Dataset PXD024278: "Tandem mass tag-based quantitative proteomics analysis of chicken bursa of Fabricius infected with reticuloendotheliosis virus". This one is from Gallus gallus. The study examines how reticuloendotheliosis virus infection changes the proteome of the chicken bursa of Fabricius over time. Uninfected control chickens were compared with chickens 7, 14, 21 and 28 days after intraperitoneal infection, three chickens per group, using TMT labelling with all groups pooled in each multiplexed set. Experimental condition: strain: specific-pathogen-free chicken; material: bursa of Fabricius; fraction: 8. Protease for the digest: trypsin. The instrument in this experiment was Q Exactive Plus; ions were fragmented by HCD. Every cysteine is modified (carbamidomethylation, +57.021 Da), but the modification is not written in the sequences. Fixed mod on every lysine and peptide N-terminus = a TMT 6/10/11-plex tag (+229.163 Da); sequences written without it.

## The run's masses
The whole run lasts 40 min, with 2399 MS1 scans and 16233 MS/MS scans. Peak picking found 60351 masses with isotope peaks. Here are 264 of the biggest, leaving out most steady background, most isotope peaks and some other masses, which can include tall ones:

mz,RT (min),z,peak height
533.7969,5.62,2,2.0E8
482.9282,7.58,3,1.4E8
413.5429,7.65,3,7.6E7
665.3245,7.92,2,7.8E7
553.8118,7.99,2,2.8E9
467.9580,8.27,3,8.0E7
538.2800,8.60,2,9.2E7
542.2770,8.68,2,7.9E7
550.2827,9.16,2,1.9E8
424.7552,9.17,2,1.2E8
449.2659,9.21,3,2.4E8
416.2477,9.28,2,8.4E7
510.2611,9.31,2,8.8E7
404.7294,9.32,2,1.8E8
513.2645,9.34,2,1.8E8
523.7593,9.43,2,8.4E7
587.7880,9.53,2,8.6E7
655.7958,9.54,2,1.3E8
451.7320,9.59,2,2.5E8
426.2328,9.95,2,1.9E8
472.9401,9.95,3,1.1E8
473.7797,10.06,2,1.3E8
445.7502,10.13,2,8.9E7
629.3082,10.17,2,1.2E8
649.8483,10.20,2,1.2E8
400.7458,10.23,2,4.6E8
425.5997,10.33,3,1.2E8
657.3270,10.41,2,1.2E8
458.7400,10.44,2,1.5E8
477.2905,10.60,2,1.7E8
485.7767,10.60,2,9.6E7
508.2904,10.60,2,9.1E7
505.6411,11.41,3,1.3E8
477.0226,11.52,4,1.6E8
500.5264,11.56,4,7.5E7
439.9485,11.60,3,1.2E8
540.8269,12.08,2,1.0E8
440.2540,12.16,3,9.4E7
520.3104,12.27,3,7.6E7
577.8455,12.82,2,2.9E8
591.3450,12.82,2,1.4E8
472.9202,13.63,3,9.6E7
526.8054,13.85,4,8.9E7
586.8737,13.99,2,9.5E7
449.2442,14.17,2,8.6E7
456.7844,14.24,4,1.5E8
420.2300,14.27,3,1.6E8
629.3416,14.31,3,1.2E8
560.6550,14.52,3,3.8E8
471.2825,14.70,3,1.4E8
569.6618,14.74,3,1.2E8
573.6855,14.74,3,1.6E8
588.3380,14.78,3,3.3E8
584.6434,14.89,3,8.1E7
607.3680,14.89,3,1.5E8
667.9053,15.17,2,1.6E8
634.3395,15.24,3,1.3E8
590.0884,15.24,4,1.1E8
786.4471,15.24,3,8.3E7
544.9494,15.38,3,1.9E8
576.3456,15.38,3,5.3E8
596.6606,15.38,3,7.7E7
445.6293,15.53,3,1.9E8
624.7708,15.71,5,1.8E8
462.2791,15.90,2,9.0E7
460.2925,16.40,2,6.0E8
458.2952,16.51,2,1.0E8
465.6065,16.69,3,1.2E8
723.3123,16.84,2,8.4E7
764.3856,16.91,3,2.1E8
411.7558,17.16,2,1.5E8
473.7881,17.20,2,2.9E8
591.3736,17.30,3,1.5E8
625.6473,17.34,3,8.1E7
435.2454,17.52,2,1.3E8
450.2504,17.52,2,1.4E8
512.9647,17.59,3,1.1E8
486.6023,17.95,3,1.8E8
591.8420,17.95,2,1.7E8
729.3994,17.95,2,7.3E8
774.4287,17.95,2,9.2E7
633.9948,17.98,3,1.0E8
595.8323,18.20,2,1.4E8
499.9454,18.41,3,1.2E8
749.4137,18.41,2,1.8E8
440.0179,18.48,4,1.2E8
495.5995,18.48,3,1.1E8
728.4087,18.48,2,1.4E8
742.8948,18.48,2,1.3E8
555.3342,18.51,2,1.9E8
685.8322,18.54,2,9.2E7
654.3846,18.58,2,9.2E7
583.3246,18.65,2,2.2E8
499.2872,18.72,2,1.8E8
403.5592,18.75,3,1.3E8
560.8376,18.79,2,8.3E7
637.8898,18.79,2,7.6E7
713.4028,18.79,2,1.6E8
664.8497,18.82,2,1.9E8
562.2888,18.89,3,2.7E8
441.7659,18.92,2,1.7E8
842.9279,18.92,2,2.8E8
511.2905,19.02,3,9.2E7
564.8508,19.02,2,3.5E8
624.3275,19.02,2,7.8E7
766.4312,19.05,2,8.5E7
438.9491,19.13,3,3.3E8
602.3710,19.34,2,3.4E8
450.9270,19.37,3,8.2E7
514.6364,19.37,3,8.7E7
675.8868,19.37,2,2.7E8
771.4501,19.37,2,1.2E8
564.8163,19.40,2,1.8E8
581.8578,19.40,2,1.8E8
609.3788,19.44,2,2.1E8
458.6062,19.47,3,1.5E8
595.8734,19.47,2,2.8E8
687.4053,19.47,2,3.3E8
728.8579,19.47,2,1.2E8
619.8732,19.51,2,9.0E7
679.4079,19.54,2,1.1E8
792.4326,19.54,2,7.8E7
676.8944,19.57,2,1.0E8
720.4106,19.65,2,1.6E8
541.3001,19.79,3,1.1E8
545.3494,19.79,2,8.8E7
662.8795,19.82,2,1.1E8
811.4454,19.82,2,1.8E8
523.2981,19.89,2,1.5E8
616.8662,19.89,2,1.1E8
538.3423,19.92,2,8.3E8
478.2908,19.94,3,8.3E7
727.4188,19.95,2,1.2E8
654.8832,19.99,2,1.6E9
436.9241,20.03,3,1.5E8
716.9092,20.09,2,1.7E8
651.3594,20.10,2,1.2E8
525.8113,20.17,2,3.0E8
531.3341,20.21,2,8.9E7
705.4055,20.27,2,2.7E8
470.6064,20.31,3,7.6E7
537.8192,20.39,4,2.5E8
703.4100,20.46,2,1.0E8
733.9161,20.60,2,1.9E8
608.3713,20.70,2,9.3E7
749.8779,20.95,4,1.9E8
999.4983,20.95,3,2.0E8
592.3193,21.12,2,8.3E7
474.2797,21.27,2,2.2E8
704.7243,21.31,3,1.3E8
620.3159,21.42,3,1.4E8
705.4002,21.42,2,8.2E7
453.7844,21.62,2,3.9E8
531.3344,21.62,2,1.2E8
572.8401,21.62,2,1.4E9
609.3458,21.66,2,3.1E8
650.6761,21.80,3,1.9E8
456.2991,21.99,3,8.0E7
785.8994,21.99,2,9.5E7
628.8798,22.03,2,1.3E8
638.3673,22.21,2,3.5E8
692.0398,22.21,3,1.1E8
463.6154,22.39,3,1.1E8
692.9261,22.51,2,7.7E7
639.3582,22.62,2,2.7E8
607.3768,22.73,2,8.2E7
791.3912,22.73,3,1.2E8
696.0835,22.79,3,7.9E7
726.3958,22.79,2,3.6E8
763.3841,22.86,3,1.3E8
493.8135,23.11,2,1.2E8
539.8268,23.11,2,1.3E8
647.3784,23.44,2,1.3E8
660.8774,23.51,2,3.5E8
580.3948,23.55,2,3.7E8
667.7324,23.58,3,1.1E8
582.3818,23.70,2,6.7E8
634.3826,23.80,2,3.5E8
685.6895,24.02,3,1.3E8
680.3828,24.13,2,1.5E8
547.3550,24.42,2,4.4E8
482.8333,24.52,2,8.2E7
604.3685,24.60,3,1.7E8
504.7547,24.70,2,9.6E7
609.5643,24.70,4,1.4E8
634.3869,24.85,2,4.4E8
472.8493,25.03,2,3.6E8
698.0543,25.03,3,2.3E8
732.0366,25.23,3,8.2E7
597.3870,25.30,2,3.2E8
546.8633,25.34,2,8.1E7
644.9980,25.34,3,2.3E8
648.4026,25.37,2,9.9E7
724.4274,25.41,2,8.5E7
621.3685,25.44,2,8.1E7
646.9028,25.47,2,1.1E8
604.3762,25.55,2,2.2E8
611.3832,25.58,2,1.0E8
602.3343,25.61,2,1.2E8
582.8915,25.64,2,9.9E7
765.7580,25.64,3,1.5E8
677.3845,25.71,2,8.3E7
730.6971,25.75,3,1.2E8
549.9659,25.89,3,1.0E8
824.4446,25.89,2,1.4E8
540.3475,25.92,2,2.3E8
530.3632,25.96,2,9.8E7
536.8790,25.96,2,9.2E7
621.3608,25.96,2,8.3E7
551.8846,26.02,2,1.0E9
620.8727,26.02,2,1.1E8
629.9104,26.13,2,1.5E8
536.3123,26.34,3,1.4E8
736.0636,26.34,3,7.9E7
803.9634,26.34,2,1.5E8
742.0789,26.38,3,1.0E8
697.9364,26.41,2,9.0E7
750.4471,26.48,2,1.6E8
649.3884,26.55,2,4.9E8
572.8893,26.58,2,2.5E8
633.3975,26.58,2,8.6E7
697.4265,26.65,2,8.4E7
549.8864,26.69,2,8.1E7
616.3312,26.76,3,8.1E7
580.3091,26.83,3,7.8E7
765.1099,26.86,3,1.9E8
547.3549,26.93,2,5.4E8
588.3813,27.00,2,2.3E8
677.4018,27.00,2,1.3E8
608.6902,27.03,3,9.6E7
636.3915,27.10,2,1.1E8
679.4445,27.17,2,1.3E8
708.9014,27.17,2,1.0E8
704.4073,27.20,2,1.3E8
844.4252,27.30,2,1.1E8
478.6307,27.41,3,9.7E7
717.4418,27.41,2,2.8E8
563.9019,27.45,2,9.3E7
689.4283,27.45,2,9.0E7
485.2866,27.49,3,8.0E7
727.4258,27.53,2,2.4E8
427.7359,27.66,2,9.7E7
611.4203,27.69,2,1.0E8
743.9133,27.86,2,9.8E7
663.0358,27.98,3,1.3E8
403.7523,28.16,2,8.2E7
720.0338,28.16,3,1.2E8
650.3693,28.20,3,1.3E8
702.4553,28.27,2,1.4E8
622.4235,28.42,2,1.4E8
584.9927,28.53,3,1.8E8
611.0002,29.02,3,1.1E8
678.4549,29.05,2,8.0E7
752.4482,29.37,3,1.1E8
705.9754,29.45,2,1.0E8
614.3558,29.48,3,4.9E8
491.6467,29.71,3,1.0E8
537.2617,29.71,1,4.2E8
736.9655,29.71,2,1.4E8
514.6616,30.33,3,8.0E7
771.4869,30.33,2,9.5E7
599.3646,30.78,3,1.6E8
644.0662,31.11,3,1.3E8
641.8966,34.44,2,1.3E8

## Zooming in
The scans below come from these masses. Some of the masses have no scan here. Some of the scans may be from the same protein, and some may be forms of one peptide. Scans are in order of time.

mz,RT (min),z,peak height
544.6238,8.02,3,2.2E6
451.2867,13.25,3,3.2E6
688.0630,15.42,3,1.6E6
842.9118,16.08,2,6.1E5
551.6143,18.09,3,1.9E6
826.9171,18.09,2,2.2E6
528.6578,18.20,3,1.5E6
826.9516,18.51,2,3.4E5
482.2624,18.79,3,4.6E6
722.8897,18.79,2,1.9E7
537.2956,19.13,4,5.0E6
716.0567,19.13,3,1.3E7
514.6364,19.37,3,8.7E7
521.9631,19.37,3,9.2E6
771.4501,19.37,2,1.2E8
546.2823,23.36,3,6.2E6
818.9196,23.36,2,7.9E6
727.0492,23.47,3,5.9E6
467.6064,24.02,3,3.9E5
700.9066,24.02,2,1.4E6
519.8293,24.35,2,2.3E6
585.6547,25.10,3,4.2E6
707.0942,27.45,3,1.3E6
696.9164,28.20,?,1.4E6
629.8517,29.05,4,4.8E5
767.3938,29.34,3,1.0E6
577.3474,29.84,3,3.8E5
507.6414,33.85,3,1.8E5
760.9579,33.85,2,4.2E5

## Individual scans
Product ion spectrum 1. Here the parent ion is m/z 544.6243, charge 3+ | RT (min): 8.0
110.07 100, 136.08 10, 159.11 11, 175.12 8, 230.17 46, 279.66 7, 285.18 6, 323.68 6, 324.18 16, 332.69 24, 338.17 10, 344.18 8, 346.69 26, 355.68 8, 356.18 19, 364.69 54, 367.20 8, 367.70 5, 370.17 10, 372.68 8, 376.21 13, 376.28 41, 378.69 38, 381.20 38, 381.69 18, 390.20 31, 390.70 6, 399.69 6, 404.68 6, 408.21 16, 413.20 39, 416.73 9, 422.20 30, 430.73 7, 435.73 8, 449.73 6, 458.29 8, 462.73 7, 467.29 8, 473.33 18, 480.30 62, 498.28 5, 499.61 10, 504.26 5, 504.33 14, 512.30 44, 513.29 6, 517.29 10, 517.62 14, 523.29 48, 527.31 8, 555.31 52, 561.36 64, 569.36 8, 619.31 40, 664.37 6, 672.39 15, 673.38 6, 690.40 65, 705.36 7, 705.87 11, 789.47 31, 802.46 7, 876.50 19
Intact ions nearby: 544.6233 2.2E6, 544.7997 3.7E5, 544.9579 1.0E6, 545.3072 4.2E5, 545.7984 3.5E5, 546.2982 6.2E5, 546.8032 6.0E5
Matched peaks:
- 376.28: y1
- 504.33: y2
- 561.36: y3
- 690.40: y4
- 789.47: y5
- 876.50: y6
- 619.31: b4
- 378.69: b5 2+
- 422.20: b6 2+
- 672.39: y4-H2O
- 498.28: y7-H2O 2+
- 555.31: b4-CH4SO
- 370.17: b5-NH3 2+
- 413.20: b6-H2O 2+
- 462.73: b7-H2O 2+
- 523.29: precursor-CH4SO 3+
- 110.07: H immonium
- 230.17: cleaved tag
ID: M(+15.99)AGNHSVEGQK (confidence 99%)

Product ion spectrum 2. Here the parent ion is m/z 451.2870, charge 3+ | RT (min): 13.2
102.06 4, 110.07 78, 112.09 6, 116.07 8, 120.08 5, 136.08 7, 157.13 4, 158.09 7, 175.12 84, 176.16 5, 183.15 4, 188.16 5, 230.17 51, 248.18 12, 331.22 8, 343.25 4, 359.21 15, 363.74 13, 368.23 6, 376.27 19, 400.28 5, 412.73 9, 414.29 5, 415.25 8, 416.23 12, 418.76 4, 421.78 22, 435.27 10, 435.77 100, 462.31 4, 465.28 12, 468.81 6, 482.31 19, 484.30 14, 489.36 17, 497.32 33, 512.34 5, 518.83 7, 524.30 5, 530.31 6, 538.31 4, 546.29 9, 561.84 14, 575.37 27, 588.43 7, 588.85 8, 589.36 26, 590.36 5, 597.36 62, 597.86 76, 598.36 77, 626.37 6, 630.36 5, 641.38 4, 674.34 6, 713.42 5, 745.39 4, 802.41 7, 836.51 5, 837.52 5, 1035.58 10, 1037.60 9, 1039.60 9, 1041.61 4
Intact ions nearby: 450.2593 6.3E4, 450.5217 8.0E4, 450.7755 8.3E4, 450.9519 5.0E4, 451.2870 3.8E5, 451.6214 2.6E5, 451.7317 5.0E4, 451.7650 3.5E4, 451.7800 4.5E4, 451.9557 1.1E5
Matched peaks:
- 175.12: y1
- 482.31: y4
- 468.81: y6 2+
- 497.32: y7 2+
- 359.21: b1
- 416.23: b2
- 435.77: b4 2+
- 484.30: b5 2+
- 589.36: b7 2+
- 158.09: y1-NH3
- 368.23: y3-NH3
- 465.28: y4-NH3
- 331.22: a1
- 512.34: int. GPK
- 102.06: E immonium
- 112.09: R-NH3 immonium
- 230.17: cleaved tag
ID: EGPKPPLR (confidence 98%)

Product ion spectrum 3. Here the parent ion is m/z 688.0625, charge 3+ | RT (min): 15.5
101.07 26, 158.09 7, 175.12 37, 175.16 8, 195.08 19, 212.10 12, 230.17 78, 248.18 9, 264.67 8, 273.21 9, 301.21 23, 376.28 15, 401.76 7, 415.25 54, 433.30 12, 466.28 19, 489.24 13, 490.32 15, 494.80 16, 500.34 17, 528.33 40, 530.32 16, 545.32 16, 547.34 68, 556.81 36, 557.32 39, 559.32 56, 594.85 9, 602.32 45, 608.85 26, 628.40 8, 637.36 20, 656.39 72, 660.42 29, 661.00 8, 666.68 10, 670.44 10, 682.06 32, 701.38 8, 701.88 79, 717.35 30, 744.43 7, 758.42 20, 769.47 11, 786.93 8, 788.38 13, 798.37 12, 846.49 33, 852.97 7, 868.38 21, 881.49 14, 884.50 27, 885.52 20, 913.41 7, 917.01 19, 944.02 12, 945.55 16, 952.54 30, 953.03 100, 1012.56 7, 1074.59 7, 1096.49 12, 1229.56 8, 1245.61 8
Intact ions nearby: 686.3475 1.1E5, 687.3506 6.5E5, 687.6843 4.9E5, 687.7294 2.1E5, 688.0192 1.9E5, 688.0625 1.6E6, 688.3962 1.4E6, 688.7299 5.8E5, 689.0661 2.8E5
Matched peaks:
- 376.28: y1
- 433.30: y2
- 490.32: y3
- 547.34: y4
- 660.42: y5
- 846.49: y7
- 945.55: y8
- 602.32: y10 2+
- 881.49: y14 2+
- 301.21: b1
- 401.76: b4 2+
- 494.80: b6 2+
- 559.32: b7 2+
- 608.85: b8 2+
- 637.36: b9 2+
- 701.88: b10 2+
- 758.42: b11 2+
- 786.93: b12 2+
- 530.32: y4-NH3
- 273.21: a1
- 682.06: precursor-H2O 3+
- 230.17: cleaved tag
ID: AGSKGEEVGEIGGGK (confidence 99%)

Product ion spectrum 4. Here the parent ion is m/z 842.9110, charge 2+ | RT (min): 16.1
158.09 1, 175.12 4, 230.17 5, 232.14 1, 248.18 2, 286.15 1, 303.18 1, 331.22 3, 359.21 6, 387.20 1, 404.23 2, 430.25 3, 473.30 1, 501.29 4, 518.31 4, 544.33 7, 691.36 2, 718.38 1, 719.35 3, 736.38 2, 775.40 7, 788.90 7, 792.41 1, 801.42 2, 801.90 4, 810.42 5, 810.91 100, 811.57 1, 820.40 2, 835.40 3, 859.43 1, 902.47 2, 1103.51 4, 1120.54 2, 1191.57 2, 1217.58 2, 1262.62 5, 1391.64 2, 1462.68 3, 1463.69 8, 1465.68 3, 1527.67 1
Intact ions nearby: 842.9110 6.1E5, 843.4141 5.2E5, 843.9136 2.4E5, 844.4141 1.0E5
Matched peaks:
- 175.12: y1
- 232.14: y2
- 303.18: y3
- 404.23: y4
- 718.38: y7
- 359.21: b1
- 430.25: b2
- 501.29: b3
- 719.35: b4
- 820.40: b5
- 158.09: y1-NH3
- 286.15: y3-NH3
- 387.20: y4-NH3
- 801.42: y8-CH4SO
- 902.47: y9-CH4SO
- 1120.54: y10-CH4SO
- 1262.62: y12-CH4SO
- 331.22: a1
- 473.30: a3
- 691.36: a4
- 792.41: a5
- 810.91: precursor-CH4SO 2+
- 230.17: cleaved tag
ID: EAAW(+31.99)TM(+15.99)SNITAGR (confidence 90%)

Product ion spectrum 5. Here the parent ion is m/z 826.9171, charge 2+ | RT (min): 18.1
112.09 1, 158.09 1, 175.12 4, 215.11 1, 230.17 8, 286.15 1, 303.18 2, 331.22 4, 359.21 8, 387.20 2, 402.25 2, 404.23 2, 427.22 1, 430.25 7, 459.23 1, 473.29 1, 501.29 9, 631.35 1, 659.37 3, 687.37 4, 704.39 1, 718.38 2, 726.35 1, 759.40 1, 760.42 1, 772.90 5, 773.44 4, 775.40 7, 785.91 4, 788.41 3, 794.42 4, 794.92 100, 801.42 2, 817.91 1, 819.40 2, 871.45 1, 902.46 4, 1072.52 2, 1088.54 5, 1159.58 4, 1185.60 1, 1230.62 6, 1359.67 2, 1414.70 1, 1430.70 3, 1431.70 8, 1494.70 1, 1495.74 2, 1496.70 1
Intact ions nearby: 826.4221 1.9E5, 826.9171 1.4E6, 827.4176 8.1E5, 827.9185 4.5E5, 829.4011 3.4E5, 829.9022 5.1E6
Compared with scan 4, this peptide measures about 31.99 Da lighter. The peaks in common include scan 4's b1, b2, b3, y1, y3, y4 and y7. Moved by the same mass: scan 4's b4 to 687.37, b5 to 788.41.
Matched peaks:
- 175.12: y1
- 303.18: y3
- 404.23: y4
- 631.35: y6
- 718.38: y7
- 359.21: b1
- 430.25: b2
- 501.29: b3
- 687.37: b4
- 788.41: b5
- 158.09: y1-NH3
- 215.11: y2-NH3
- 286.15: y3-NH3
- 387.20: y4-NH3
- 801.42: y8-CH4SO
- 902.46: y9-CH4SO
- 1088.54: y10-CH4SO
- 1159.58: y11-CH4SO
- 1230.62: y12-CH4SO
- 871.45: b6-CH4SO
- 1072.52: b8-CH4SO
- 1185.60: b9-CH4SO
- 331.22: a1
- 402.25: a2
- 473.29: a3
- 659.37: a4
- 760.42: a5
- 794.92: precursor-CH4SO 2+
- 817.91: precursor-H2O 2+
- 112.09: R-NH3 immonium
- 230.17: cleaved tag
ID: EAAWTM(+15.99)SNITAGR (confidence 99%)

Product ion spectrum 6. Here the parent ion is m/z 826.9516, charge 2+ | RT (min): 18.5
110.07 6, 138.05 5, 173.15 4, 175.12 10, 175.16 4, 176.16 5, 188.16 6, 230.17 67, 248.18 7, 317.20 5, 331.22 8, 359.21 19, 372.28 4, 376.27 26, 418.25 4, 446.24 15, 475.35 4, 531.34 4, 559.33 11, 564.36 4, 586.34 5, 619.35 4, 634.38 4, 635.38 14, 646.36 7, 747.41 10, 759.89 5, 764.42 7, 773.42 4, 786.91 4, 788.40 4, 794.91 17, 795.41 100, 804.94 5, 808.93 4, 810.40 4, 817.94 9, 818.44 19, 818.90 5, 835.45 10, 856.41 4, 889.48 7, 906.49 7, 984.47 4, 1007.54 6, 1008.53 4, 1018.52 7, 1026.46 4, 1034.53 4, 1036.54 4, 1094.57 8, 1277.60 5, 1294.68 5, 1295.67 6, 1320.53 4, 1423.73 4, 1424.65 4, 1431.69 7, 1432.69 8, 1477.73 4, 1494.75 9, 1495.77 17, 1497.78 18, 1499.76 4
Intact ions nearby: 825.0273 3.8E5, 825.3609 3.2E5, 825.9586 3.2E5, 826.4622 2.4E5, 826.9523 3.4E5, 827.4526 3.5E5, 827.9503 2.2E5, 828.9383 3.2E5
Matched peaks:
- 376.27: y1
- 475.35: y2
- 635.38: y3
- 764.42: y4
- 835.45: y5
- 906.49: y6
- 1007.54: y7
- 1094.57: y8
- 1294.68: y10
- 359.21: b1
- 446.24: b2
- 559.33: b3
- 646.36: b4
- 747.41: b5
- 818.44: b6
- 889.48: b7
- 1018.52: b8
- 1277.60: b10
- 331.22: a1
- 418.25: a2
- 531.34: a3
- 817.94: precursor-H2O 2+
- 230.17: cleaved tag
ID: ESLSTAAECVK (confidence 99%)

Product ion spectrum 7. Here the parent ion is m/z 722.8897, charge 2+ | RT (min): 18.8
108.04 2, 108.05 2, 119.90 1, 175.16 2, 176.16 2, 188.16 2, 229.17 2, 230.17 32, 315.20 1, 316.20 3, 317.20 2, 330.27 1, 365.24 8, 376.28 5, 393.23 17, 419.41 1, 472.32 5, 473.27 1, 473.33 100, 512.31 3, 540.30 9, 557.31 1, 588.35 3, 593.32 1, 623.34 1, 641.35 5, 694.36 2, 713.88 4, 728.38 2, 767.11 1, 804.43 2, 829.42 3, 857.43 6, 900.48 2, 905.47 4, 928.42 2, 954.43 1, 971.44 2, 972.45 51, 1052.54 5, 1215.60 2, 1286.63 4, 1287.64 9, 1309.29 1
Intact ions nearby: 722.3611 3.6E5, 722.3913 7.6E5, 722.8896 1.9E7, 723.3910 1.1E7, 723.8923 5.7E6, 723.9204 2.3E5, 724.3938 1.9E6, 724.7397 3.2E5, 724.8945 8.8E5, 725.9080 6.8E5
Matched peaks:
- 376.28: y1
- 473.33: y2
- 588.35: y3
- 804.43: y5
- 1052.54: y7
- 393.23: b1
- 540.30: b2
- 641.35: b3
- 728.38: b4
- 857.43: b5
- 972.45: b6
- 623.34: b3-H2O
- 954.43: b6-H2O
- 365.24: a1
- 512.31: a2
- 713.88: precursor-H2O 2+
- 230.17: cleaved tag
ID: YFTSEDPK (confidence 99%)

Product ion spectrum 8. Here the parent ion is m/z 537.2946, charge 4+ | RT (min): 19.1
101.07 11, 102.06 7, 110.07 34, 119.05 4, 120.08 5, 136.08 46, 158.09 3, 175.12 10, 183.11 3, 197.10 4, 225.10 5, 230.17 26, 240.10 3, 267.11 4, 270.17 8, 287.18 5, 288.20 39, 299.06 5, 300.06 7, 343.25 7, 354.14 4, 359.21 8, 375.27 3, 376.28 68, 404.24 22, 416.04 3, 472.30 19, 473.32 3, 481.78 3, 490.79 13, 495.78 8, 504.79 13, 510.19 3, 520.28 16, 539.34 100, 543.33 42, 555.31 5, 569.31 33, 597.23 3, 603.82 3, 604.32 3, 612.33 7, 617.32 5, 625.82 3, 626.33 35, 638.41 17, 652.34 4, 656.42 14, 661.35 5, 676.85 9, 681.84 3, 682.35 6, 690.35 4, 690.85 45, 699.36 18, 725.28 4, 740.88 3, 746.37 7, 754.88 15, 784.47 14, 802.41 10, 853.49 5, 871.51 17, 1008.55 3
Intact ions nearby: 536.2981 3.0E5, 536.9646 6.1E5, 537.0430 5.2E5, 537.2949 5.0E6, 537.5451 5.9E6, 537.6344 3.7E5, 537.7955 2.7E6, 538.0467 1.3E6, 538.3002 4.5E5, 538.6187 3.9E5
Matched peaks:
- 376.28: y1
- 539.34: y2
- 270.17: y2 2+
- 638.41: y3
- 681.84: y9 2+
- 802.41: y11 2+
- 343.25: b1
- 472.30: b2
- 543.33: b3
- 656.42: b4
- 871.51: b6
- 504.79: b7 2+
- 569.31: b8 2+
- 626.33: b9 2+
- 690.85: b10 2+
- 754.88: b11 2+
- 853.49: b6-H2O
- 495.78: b7-H2O 2+
- 617.32: b9-H2O 2+
- 746.37: b11-NH3 2+
- 197.10: int. SH-CO
- 225.10: int. SH
- 267.11: int. HE
- 354.14: int. SHE
- 510.19: int. HENE
- 101.07: Q immonium
- 102.06: E immonium
- 110.07: H immonium
- 136.08: Y immonium
- 230.17: cleaved tag
- 682.35: y9 2+ iso1
ID: IEALQSHENEQVYK (confidence 99%)

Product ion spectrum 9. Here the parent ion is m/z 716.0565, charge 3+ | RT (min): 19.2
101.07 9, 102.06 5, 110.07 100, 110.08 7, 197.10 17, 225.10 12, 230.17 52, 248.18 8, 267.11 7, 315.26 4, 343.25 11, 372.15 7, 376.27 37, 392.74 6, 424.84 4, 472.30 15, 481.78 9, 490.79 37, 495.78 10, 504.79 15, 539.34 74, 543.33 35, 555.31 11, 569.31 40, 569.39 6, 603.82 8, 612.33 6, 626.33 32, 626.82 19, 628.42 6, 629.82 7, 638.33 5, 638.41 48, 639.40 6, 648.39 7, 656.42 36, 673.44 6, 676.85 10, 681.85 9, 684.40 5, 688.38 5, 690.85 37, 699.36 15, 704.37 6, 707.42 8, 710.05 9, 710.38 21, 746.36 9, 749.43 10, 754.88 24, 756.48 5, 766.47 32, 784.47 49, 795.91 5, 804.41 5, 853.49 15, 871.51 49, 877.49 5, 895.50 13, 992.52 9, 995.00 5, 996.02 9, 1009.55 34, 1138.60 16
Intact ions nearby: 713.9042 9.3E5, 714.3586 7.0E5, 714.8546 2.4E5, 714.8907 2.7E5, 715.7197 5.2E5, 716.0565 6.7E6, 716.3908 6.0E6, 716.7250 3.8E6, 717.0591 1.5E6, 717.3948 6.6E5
The same neutral mass as scan 8, at another charge and at about the same time. Shared peaks include that scan's b8 2+, b9 2+, b10 2+, b11 2+, y1, y2, y3 and y9 2+.
Matched peaks:
- 376.27: y1
- 539.34: y2
- 638.41: y3
- 766.47: y4
- 895.50: y5
- 1009.55: y6
- 1138.60: y7
- 638.33: y8 2+
- 681.85: y9 2+
- 343.25: b1
- 472.30: b2
- 543.33: b3
- 656.42: b4
- 784.47: b5
- 871.51: b6
- 504.79: b7 2+
- 569.31: b8 2+
- 626.33: b9 2+
- 690.85: b10 2+
- 754.88: b11 2+
- 804.41: b12 2+
- 749.43: y4-NH3
- 877.49: y5-H2O
- 992.52: y6-NH3
- 629.82: y8-NH3 2+
- 853.49: b6-H2O
- 495.78: b7-H2O 2+
- 746.36: b11-NH3 2+
- 795.91: b12-NH3 2+
- 315.26: a1
- 628.42: a4
- 756.48: a5
- 710.05: precursor-H2O 3+
- 710.38: precursor-NH3 3+
- 197.10: int. SH-CO
- 225.10: int. SH
- 267.11: int. HE
- 372.15: int. NEQ
- 101.07: Q immonium
- 102.06: E immonium
- 110.07: H immonium
- 230.17: cleaved tag
ID: IEALQSHENEQVYK (confidence 99%)

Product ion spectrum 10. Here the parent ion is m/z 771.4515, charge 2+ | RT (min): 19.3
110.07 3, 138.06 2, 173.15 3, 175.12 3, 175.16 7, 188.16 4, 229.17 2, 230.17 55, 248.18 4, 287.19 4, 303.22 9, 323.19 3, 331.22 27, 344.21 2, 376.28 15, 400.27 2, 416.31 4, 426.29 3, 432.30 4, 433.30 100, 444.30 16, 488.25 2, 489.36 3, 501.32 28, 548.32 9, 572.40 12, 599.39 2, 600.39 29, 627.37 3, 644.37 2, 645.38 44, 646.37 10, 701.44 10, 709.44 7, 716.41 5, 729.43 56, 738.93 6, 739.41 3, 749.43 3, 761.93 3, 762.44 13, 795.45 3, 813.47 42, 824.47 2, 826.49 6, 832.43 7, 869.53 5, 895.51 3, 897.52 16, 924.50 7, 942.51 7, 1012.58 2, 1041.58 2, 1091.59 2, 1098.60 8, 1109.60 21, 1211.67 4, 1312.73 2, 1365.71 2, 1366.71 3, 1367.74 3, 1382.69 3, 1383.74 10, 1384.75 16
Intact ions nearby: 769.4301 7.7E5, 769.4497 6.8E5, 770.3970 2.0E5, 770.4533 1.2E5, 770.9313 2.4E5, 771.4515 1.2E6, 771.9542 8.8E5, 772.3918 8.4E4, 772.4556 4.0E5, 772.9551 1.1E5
Matched peaks:
- 376.28: y1
- 433.30: y2
- 548.32: y3
- 645.38: y4
- 716.41: y5
- 813.47: y6
- 942.51: y7
- 1041.58: y8
- 1098.60: y9
- 1211.67: y10
- 331.22: b1
- 444.30: b2
- 501.32: b3
- 600.39: b4
- 729.43: b5
- 826.49: b6
- 897.52: b7
- 1109.60: b9
- 627.37: y4-H2O
- 795.45: y6-H2O
- 924.50: y7-H2O
- 426.29: b2-H2O
- 1091.59: b9-H2O
- 303.22: a1
- 416.31: a2
- 572.40: a4
- 701.44: a5
- 869.53: a7
- 762.44: precursor-H2O 2+
- 230.17: cleaved tag
ID: TLGVEPAPDGK (confidence 99%)

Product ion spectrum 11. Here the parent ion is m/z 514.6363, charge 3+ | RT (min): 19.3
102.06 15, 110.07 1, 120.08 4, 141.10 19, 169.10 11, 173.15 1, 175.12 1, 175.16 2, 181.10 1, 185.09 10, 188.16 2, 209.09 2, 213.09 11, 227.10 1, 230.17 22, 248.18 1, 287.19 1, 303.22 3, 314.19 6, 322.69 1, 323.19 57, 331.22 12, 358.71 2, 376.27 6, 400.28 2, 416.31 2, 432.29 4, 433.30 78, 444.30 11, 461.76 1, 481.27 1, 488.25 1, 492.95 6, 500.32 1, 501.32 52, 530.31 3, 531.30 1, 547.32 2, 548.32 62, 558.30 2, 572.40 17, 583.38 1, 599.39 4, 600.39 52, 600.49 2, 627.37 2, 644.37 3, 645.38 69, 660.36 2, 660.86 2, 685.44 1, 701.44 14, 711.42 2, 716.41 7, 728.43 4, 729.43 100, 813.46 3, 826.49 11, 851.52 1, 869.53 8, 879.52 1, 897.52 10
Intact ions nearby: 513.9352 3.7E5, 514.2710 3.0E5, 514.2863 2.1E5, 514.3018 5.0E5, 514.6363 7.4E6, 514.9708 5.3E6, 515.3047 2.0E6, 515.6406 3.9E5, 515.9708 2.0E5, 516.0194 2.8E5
The same neutral mass as scan 10, in a different charge state and at about the same time. Shared peaks include scan 10's b6, b7, y1, y2, y3, y4, y5 and y6.
Matched peaks:
- 376.27: y1
- 433.30: y2
- 548.32: y3
- 645.38: y4
- 323.19: y4 2+
- 716.41: y5
- 358.71: y5 2+
- 813.46: y6
- 331.22: b1
- 444.30: b2
- 501.32: b3
- 600.39: b4
- 729.43: b5
- 826.49: b6
- 897.52: b7
- 530.31: y3-H2O
- 531.30: y3-NH3
- 627.37: y4-H2O
- 314.19: y4-H2O 2+
- 711.42: b5-H2O
- 879.52: b7-H2O
- 303.22: a1
- 416.31: a2
- 572.40: a4
- 701.44: a5
- 869.53: a7
- 141.10: int. PA-CO
- 169.10: int. PA
- 185.09: int. PD-CO
- 209.09: int. EP-H2O
- 213.09: int. PD
- 227.10: int. EP
- 102.06: E immonium
- 230.17: cleaved tag
ID: TLGVEPAPDGK (confidence 99%)

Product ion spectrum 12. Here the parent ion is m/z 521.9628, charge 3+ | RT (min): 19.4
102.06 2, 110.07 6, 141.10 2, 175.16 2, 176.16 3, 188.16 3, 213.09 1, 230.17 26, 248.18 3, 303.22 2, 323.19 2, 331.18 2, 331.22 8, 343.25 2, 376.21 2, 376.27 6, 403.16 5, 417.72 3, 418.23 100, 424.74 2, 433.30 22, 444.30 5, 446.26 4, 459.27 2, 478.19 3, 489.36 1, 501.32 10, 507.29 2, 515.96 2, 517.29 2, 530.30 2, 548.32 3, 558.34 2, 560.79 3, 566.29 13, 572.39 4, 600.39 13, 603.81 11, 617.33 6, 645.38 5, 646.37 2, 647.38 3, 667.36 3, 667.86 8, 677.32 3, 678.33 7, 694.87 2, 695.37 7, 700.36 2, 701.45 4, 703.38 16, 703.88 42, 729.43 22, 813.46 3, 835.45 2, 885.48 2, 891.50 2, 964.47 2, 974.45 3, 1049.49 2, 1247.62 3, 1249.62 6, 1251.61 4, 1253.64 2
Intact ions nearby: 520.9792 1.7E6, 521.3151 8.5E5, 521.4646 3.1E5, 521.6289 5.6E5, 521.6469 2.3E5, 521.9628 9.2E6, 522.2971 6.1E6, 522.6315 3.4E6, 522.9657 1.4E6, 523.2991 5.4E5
Matched peaks: -
ID: not identified

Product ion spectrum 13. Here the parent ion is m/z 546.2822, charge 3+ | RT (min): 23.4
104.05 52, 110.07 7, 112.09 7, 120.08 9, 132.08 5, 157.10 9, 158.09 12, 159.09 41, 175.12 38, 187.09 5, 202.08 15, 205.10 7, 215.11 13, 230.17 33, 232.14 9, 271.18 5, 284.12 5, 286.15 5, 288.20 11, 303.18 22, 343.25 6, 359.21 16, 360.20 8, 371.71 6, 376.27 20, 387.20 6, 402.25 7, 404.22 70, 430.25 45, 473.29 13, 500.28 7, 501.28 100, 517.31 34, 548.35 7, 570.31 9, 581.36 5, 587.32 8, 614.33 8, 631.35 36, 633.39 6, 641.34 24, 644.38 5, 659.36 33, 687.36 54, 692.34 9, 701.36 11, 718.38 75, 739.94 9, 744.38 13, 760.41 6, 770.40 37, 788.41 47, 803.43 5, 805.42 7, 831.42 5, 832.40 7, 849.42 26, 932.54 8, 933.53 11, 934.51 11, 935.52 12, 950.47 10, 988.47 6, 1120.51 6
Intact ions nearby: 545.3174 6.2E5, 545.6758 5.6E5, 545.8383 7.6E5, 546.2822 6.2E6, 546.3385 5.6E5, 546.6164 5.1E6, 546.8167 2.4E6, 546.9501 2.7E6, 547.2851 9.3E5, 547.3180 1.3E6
Compared with scan 5, this peptide measures about 15.99 Da lighter. Shared peaks include that scan's b3, b4, b5, y1, y3, y4, y6 and y7.
Matched peaks:
- 175.12: y1
- 232.14: y2
- 303.18: y3
- 404.22: y4
- 517.31: y5
- 631.35: y6
- 718.38: y7
- 849.42: y8
- 950.47: y9
- 359.21: b1
- 430.25: b2
- 501.28: b3
- 687.36: b4
- 788.41: b5
- 158.09: y1-NH3
- 215.11: y2-NH3
- 286.15: y3-NH3
- 387.20: y4-NH3
- 500.28: y5-NH3
- 614.33: y6-NH3
- 701.36: y7-NH3
- 831.42: y8-H2O
- 832.40: y8-NH3
- 770.40: b5-H2O
- 988.47: b7-H2O
- 402.25: a2
- 473.29: a3
- 760.41: a5
- 202.08: int. SN
- 104.05: M immonium
- 112.09: R-NH3 immonium
- 159.09: W immonium
- 230.17: cleaved tag
ID: EAAWTMSNITAGR (confidence 99%)

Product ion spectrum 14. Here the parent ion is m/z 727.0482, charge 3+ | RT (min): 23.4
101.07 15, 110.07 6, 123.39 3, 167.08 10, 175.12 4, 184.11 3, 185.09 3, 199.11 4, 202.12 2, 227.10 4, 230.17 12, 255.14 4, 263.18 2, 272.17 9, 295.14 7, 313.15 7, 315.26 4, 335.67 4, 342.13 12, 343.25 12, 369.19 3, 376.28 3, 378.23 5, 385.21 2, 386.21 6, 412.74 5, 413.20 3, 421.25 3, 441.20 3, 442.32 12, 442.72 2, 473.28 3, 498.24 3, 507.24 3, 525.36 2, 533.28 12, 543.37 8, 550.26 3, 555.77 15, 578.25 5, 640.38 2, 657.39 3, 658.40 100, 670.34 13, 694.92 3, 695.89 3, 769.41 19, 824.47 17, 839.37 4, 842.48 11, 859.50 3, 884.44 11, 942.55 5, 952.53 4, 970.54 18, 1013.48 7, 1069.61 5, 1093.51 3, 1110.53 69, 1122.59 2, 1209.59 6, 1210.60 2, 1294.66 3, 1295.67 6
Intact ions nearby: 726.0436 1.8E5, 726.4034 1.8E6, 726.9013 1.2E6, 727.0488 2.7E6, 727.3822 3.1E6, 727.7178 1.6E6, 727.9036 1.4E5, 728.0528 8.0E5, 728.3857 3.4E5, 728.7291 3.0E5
Matched peaks:
- 175.12: y1
- 272.17: y2
- 386.21: y3
- 533.28: y4
- 670.34: y5
- 335.67: y5 2+
- 769.41: y6
- 385.21: y6 2+
- 884.44: y7
- 442.72: y7 2+
- 1013.48: y8
- 507.24: y8 2+
- 1110.53: y9
- 555.77: y9 2+
- 1209.59: y10
- 343.25: b1
- 442.32: b2
- 543.37: b3
- 658.40: b4
- 842.48: b6
- 970.54: b7
- 1069.61: b8
- 255.14: y2-NH3
- 369.19: y3-NH3
- 498.24: y8-H2O 2+
- 1093.51: y9-NH3
- 525.36: b3-H2O
- 640.38: b4-H2O
- 824.47: b6-H2O
- 952.53: b7-H2O
- 315.26: a1
- 942.55: a7
- 167.08: int. PS-H2O
- 185.09: int. PS
- 199.11: int. PE-CO
- 227.10: int. PE
- 295.14: int. PSQ-H2O
- 313.15: int. PSQ
- 342.13: int. PED
- 413.20: int. VTDP
- 441.20: int. VPED
- 578.25: int. PEDVH
- 101.07: Q immonium
- 110.07: H immonium
- 230.17: cleaved tag
ID: IVTDPSQVPEDVHFNPR (confidence 99%)

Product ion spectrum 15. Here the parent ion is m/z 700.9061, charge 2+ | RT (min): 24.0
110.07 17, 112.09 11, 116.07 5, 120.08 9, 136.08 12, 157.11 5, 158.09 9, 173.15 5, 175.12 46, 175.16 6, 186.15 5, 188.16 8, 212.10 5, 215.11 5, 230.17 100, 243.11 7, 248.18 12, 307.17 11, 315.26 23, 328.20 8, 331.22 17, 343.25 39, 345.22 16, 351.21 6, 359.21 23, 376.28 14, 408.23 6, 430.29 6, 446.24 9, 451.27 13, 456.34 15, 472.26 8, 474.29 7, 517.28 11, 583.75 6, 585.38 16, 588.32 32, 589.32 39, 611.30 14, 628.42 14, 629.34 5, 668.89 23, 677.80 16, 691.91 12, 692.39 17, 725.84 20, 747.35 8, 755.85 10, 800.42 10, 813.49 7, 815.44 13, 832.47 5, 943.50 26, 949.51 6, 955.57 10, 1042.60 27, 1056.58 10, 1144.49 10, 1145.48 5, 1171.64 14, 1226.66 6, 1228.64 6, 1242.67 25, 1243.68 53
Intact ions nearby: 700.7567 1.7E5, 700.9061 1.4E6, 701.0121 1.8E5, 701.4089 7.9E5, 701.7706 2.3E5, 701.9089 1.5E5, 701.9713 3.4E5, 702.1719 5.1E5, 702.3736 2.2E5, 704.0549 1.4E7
Matched peaks:
- 175.12: y1
- 345.22: y3
- 813.49: y7
- 955.57: y9
- 1042.60: y10
- 359.21: b1
- 446.24: b2
- 517.28: b3
- 588.32: b4
- 815.44: b6
- 943.50: b7
- 1056.58: b8
- 157.11: y1-H2O
- 158.09: y1-NH3
- 215.11: y2-NH3
- 328.20: y3-NH3
- 331.22: a1
- 692.39: precursor-NH3 2+
- 112.09: R-NH3 immonium
- 230.17: cleaved tag
ID: ESAAINQILGR (confidence 99%)

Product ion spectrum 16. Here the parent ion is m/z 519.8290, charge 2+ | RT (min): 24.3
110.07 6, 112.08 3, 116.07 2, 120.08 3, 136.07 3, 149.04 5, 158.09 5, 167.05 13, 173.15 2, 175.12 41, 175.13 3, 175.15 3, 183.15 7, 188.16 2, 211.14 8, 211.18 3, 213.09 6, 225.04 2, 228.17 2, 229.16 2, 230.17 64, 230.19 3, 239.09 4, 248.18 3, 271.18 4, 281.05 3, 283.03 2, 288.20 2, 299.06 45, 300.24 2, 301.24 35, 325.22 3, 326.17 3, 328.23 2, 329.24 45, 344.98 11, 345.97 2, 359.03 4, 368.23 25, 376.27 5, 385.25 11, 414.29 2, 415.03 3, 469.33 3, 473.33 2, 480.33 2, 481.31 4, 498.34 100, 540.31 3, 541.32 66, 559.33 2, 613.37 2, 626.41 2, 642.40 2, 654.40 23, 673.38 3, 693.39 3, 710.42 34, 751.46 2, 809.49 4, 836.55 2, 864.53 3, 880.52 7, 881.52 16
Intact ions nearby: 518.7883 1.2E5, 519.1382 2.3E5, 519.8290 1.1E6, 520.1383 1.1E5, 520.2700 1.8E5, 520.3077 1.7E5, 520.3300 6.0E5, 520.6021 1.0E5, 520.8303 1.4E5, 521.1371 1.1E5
Matched peaks:
- 288.20: y2
- 385.25: y3
- 498.34: y4
- 613.37: y5
- 710.42: y6
- 329.24: b1
- 541.32: b3
- 654.40: b4
- 751.46: b5
- 864.53: b6
- 271.18: y2-NH3
- 368.23: y3-NH3
- 480.33: y4-H2O
- 481.31: y4-NH3
- 693.39: y6-NH3
- 301.24: a1
- 626.41: a4
- 211.14: int. IP
- 213.09: int. PD
- 326.17: int. PDI
- 230.17: cleaved tag
ID: VPDIPLR (confidence 99%)

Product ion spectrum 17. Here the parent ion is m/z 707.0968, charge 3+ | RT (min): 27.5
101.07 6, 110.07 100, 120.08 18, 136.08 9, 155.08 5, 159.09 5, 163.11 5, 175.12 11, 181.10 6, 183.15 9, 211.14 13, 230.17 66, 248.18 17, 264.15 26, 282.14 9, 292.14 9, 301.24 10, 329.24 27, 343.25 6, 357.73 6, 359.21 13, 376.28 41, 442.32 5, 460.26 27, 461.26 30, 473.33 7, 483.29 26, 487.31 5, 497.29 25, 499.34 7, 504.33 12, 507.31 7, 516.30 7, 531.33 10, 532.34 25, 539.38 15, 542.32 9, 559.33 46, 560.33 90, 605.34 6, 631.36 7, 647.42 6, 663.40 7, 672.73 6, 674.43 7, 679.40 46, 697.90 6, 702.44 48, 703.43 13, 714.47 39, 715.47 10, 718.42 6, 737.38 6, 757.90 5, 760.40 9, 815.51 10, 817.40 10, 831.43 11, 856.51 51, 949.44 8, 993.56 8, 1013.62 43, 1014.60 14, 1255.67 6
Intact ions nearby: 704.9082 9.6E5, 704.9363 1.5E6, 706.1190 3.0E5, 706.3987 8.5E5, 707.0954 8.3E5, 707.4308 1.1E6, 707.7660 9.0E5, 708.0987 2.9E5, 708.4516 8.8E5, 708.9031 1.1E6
Matched peaks:
- 376.28: y1
- 504.33: y2
- 714.47: y4
- 357.73: y4 2+
- 815.51: y5
- 1013.62: y7
- 507.31: y7 2+
- 329.24: b1
- 539.38: b3
- 702.44: b4
- 856.51: b6
- 993.56: b7
- 497.29: b7 2+
- 487.31: y2-NH3
- 301.24: a1
- 292.14: int. PGH
- 101.07: Q immonium
- 110.07: H immonium
- 136.08: Y immonium
- 230.17: cleaved tag
ID: VPLYPGHIPTTPLQK (confidence 95%)

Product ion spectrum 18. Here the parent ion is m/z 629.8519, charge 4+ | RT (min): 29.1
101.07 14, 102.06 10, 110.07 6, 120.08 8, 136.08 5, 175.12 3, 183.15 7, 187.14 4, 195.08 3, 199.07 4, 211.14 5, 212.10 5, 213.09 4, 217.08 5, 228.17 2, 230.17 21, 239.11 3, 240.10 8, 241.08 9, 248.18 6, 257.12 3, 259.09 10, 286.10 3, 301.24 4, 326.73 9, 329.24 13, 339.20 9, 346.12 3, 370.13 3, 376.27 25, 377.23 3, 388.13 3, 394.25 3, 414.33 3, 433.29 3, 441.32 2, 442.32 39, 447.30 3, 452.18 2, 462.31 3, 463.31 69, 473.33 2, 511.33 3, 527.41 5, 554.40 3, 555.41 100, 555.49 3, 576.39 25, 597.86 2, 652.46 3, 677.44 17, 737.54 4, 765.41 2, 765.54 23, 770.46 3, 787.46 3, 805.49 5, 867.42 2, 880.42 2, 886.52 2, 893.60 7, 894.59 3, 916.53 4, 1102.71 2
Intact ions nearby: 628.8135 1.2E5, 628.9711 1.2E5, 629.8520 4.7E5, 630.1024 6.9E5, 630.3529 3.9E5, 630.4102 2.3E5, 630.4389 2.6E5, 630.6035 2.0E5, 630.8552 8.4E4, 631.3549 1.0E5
Matched peaks:
- 376.27: y1
- 463.31: y2
- 576.39: y3
- 677.44: y4
- 805.49: y5
- 329.24: b1
- 442.32: b2
- 555.41: b3
- 652.46: b4
- 765.54: b5
- 893.60: b6
- 394.25: y5-H2O 2+
- 916.53: y6-H2O
- 867.42: y13-H2O 2+
- 301.24: a1
- 414.33: a2
- 527.41: a3
- 183.15: int. IP-CO
- 199.07: int. SE-H2O
- 211.14: int. IP
- 217.08: int. SE
- 241.08: int. EE-H2O
- 257.12: int. QQ
- 259.09: int. EE
- 339.20: int. PLQ
- 346.12: int. SEE
- 370.13: int. EEE-H2O
- 388.13: int. EEE
- 101.07: Q immonium
- 102.06: E immonium
- 230.17: cleaved tag
ID: VLIPLQQSSEEEEQTLSK (confidence 99%)

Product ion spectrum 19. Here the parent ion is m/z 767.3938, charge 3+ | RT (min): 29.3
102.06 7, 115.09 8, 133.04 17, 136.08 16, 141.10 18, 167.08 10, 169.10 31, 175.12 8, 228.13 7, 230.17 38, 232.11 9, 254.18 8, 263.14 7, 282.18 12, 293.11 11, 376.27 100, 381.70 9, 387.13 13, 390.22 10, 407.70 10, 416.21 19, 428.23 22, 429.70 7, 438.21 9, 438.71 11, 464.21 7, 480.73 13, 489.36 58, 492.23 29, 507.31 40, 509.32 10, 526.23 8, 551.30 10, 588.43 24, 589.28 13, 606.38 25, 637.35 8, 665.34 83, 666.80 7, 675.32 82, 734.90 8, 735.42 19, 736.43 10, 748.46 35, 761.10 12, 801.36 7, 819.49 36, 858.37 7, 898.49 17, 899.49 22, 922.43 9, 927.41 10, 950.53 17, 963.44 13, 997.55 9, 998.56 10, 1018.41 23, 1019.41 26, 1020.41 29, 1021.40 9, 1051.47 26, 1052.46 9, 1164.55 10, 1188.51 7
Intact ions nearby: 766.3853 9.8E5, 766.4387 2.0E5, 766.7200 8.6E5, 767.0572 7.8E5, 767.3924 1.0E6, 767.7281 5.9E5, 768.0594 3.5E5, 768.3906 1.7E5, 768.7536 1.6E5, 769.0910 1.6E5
Matched peaks:
- 376.27: y1
- 489.36: y2
- 588.43: y3
- 748.46: y4
- 819.49: y5
- 950.53: y6
- 551.30: b3
- 665.34: b4
- 922.43: b6
- 1051.47: b7
- 1164.55: b8
- 637.35: a4
- 387.13: int. PCE
- 102.06: E immonium
- 133.04: C(cam) immonium
- 136.08: Y immonium
- 230.17: cleaved tag
ID: TYGNPCELNAMACVLK with an M+1 precursor (confidence 99%)

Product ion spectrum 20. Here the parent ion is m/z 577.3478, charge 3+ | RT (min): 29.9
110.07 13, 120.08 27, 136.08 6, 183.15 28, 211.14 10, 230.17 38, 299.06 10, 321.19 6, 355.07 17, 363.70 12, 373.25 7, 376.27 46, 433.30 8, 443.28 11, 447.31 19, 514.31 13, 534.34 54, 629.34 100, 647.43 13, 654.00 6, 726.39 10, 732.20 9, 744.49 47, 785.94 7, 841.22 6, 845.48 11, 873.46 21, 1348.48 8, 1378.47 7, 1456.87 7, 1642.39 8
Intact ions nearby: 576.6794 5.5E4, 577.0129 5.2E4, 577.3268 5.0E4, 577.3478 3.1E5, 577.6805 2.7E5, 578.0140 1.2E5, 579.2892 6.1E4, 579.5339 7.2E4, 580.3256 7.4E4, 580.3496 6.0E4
Matched peaks:
- 376.27: y1
- 447.31: y2
- 534.34: y3
- 647.43: y4
- 744.49: y5
- 443.28: b3
- 514.31: b4
- 629.34: b5
- 726.39: b6
- 873.46: b7
- 183.15: int. LP-CO
- 211.14: int. LP
- 120.08: F immonium
- 230.17: cleaved tag
ID: AAAADPFLPLSAK (confidence 99%)

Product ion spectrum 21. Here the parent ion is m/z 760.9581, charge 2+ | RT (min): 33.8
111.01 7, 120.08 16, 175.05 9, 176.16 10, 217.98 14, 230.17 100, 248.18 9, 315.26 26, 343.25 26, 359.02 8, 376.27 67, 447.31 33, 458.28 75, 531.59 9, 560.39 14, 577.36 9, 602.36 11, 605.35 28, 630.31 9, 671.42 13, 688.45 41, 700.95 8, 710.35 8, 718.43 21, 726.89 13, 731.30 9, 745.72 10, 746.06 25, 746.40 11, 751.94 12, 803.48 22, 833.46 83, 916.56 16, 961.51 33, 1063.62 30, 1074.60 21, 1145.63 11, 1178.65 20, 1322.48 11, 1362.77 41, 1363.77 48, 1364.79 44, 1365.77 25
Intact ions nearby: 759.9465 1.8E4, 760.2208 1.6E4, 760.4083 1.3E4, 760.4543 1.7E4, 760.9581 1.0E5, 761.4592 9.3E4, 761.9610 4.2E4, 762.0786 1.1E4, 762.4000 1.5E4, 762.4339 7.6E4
Matched peaks:
- 376.27: y1
- 447.31: y2
- 560.39: y3
- 688.45: y4
- 803.48: y5
- 916.56: y6
- 1063.62: y7
- 1178.65: y8
- 343.25: b1
- 458.28: b2
- 605.35: b3
- 718.43: b4
- 833.46: b5
- 961.51: b6
- 1074.60: b7
- 1145.63: b8
- 671.42: y4-NH3
- 315.26: a1
- 577.36: a3
- 751.94: precursor-H2O 2+
- 120.08: F immonium
- 230.17: cleaved tag
ID: LDFLDQLAK (confidence 99%)

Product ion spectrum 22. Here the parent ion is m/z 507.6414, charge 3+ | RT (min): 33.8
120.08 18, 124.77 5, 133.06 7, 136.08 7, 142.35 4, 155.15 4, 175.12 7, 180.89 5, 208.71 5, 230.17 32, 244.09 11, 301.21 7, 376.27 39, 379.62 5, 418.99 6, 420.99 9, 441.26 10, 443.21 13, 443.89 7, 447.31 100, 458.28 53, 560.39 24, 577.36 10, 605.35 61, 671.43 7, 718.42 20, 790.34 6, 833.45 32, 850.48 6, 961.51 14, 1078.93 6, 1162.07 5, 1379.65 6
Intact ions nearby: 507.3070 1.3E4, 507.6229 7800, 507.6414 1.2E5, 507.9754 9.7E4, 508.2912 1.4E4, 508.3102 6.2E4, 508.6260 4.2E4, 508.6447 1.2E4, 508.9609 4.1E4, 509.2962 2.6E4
The same neutral mass as scan 21, at another charge and at about the same time. The peaks in common include scan 21's b2, b3, b4, b5, b6, y1, y2 and y3.
Matched peaks:
- 376.27: y1
- 447.31: y2
- 560.39: y3
- 458.28: b2
- 605.35: b3
- 718.42: b4
- 833.45: b5
- 961.51: b6
- 671.43: y4-NH3
- 577.36: a3
- 244.09: int. DQ
- 120.08: F immonium
- 230.17: cleaved tag
ID: LDFLDQLAK (confidence 99%)

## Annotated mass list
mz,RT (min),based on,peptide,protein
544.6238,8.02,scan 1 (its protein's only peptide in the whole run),M(+15.99)AGNHSVEGQK,AVL9 (rests on one peptide)
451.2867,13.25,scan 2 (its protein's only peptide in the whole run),EGPKPPLR,stearoyl-CoA 9-desaturase (Q9YGM2) (rests on one peptide)
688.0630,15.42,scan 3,AGSKGEEVGEIGGGK,CNP
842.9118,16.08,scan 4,EAAW(+31.99)TM(+15.99)SNITAGR,KPNA2
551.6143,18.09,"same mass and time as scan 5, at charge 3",EAAWTM(+15.99)SNITAGR,KPNA2
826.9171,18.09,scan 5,EAAWTM(+15.99)SNITAGR,KPNA2
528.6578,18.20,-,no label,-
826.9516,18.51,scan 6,ESLSTAAECVK,EXOC8
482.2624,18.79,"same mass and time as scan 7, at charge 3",YFTSEDPK,CNP
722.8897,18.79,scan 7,YFTSEDPK,CNP
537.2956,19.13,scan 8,IEALQSHENEQVYK,KPNA2
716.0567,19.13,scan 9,IEALQSHENEQVYK,KPNA2
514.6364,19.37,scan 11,TLGVEPAPDGK,Large ribosomal subunit protein eL28 (Q5F346)
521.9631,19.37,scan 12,no label,-
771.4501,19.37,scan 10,TLGVEPAPDGK,Large ribosomal subunit protein eL28 (Q5F346)
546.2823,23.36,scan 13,EAAWTMSNITAGR,KPNA2
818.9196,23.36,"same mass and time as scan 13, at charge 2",EAAWTMSNITAGR,KPNA2
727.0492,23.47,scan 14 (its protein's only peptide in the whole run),IVTDPSQVPEDVHFNPR,CWH43 (rests on one peptide)
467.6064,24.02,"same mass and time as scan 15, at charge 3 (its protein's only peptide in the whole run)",ESAAINQILGR,TCF7L2 (rests on one peptide)
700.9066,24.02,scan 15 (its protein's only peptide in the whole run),ESAAINQILGR,TCF7L2 (rests on one peptide)
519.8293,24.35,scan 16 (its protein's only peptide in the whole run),VPDIPLR,INTS8 (rests on one peptide)
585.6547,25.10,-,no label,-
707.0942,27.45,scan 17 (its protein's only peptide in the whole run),VPLYPGHIPTTPLQK,COQ4 (rests on one peptide)
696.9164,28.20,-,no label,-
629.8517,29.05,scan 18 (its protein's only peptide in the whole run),VLIPLQQSSEEEEQTLSK,NOL11 (rests on one peptide)
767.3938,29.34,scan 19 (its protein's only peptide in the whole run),TYGNPCELNAMACVLK with an M+1 precursor,AGRN (rests on one peptide)
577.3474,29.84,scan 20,AAAADPFLPLSAK,EXOC8
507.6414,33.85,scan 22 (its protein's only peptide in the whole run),LDFLDQLAK,KDM5A (rests on one peptide)
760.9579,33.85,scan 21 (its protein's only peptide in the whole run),LDFLDQLAK,KDM5A (rests on one peptide)

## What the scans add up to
- Scans 3 and 7: 2 peptides of 2',3'-cyclic-nucleotide 3'-phosphodiesterase (CNP, A0A8V0ZSX0). These scans cover residues 333-340 and 464-478 of its 529 residues.
- Scans 4, 5, 8, 9 and 13: 2 peptides of Importin subunit alpha (KPNA2, A0A1L1RX89). These scans cover residues 353-365 and 472-485 of its 528 residues.
- Scans 6 and 20: 2 peptides of Exocyst complex component 8 (EXOC8, Q5ZJ43). These scans cover residues 122-134 and 496-506 of its 708 residues.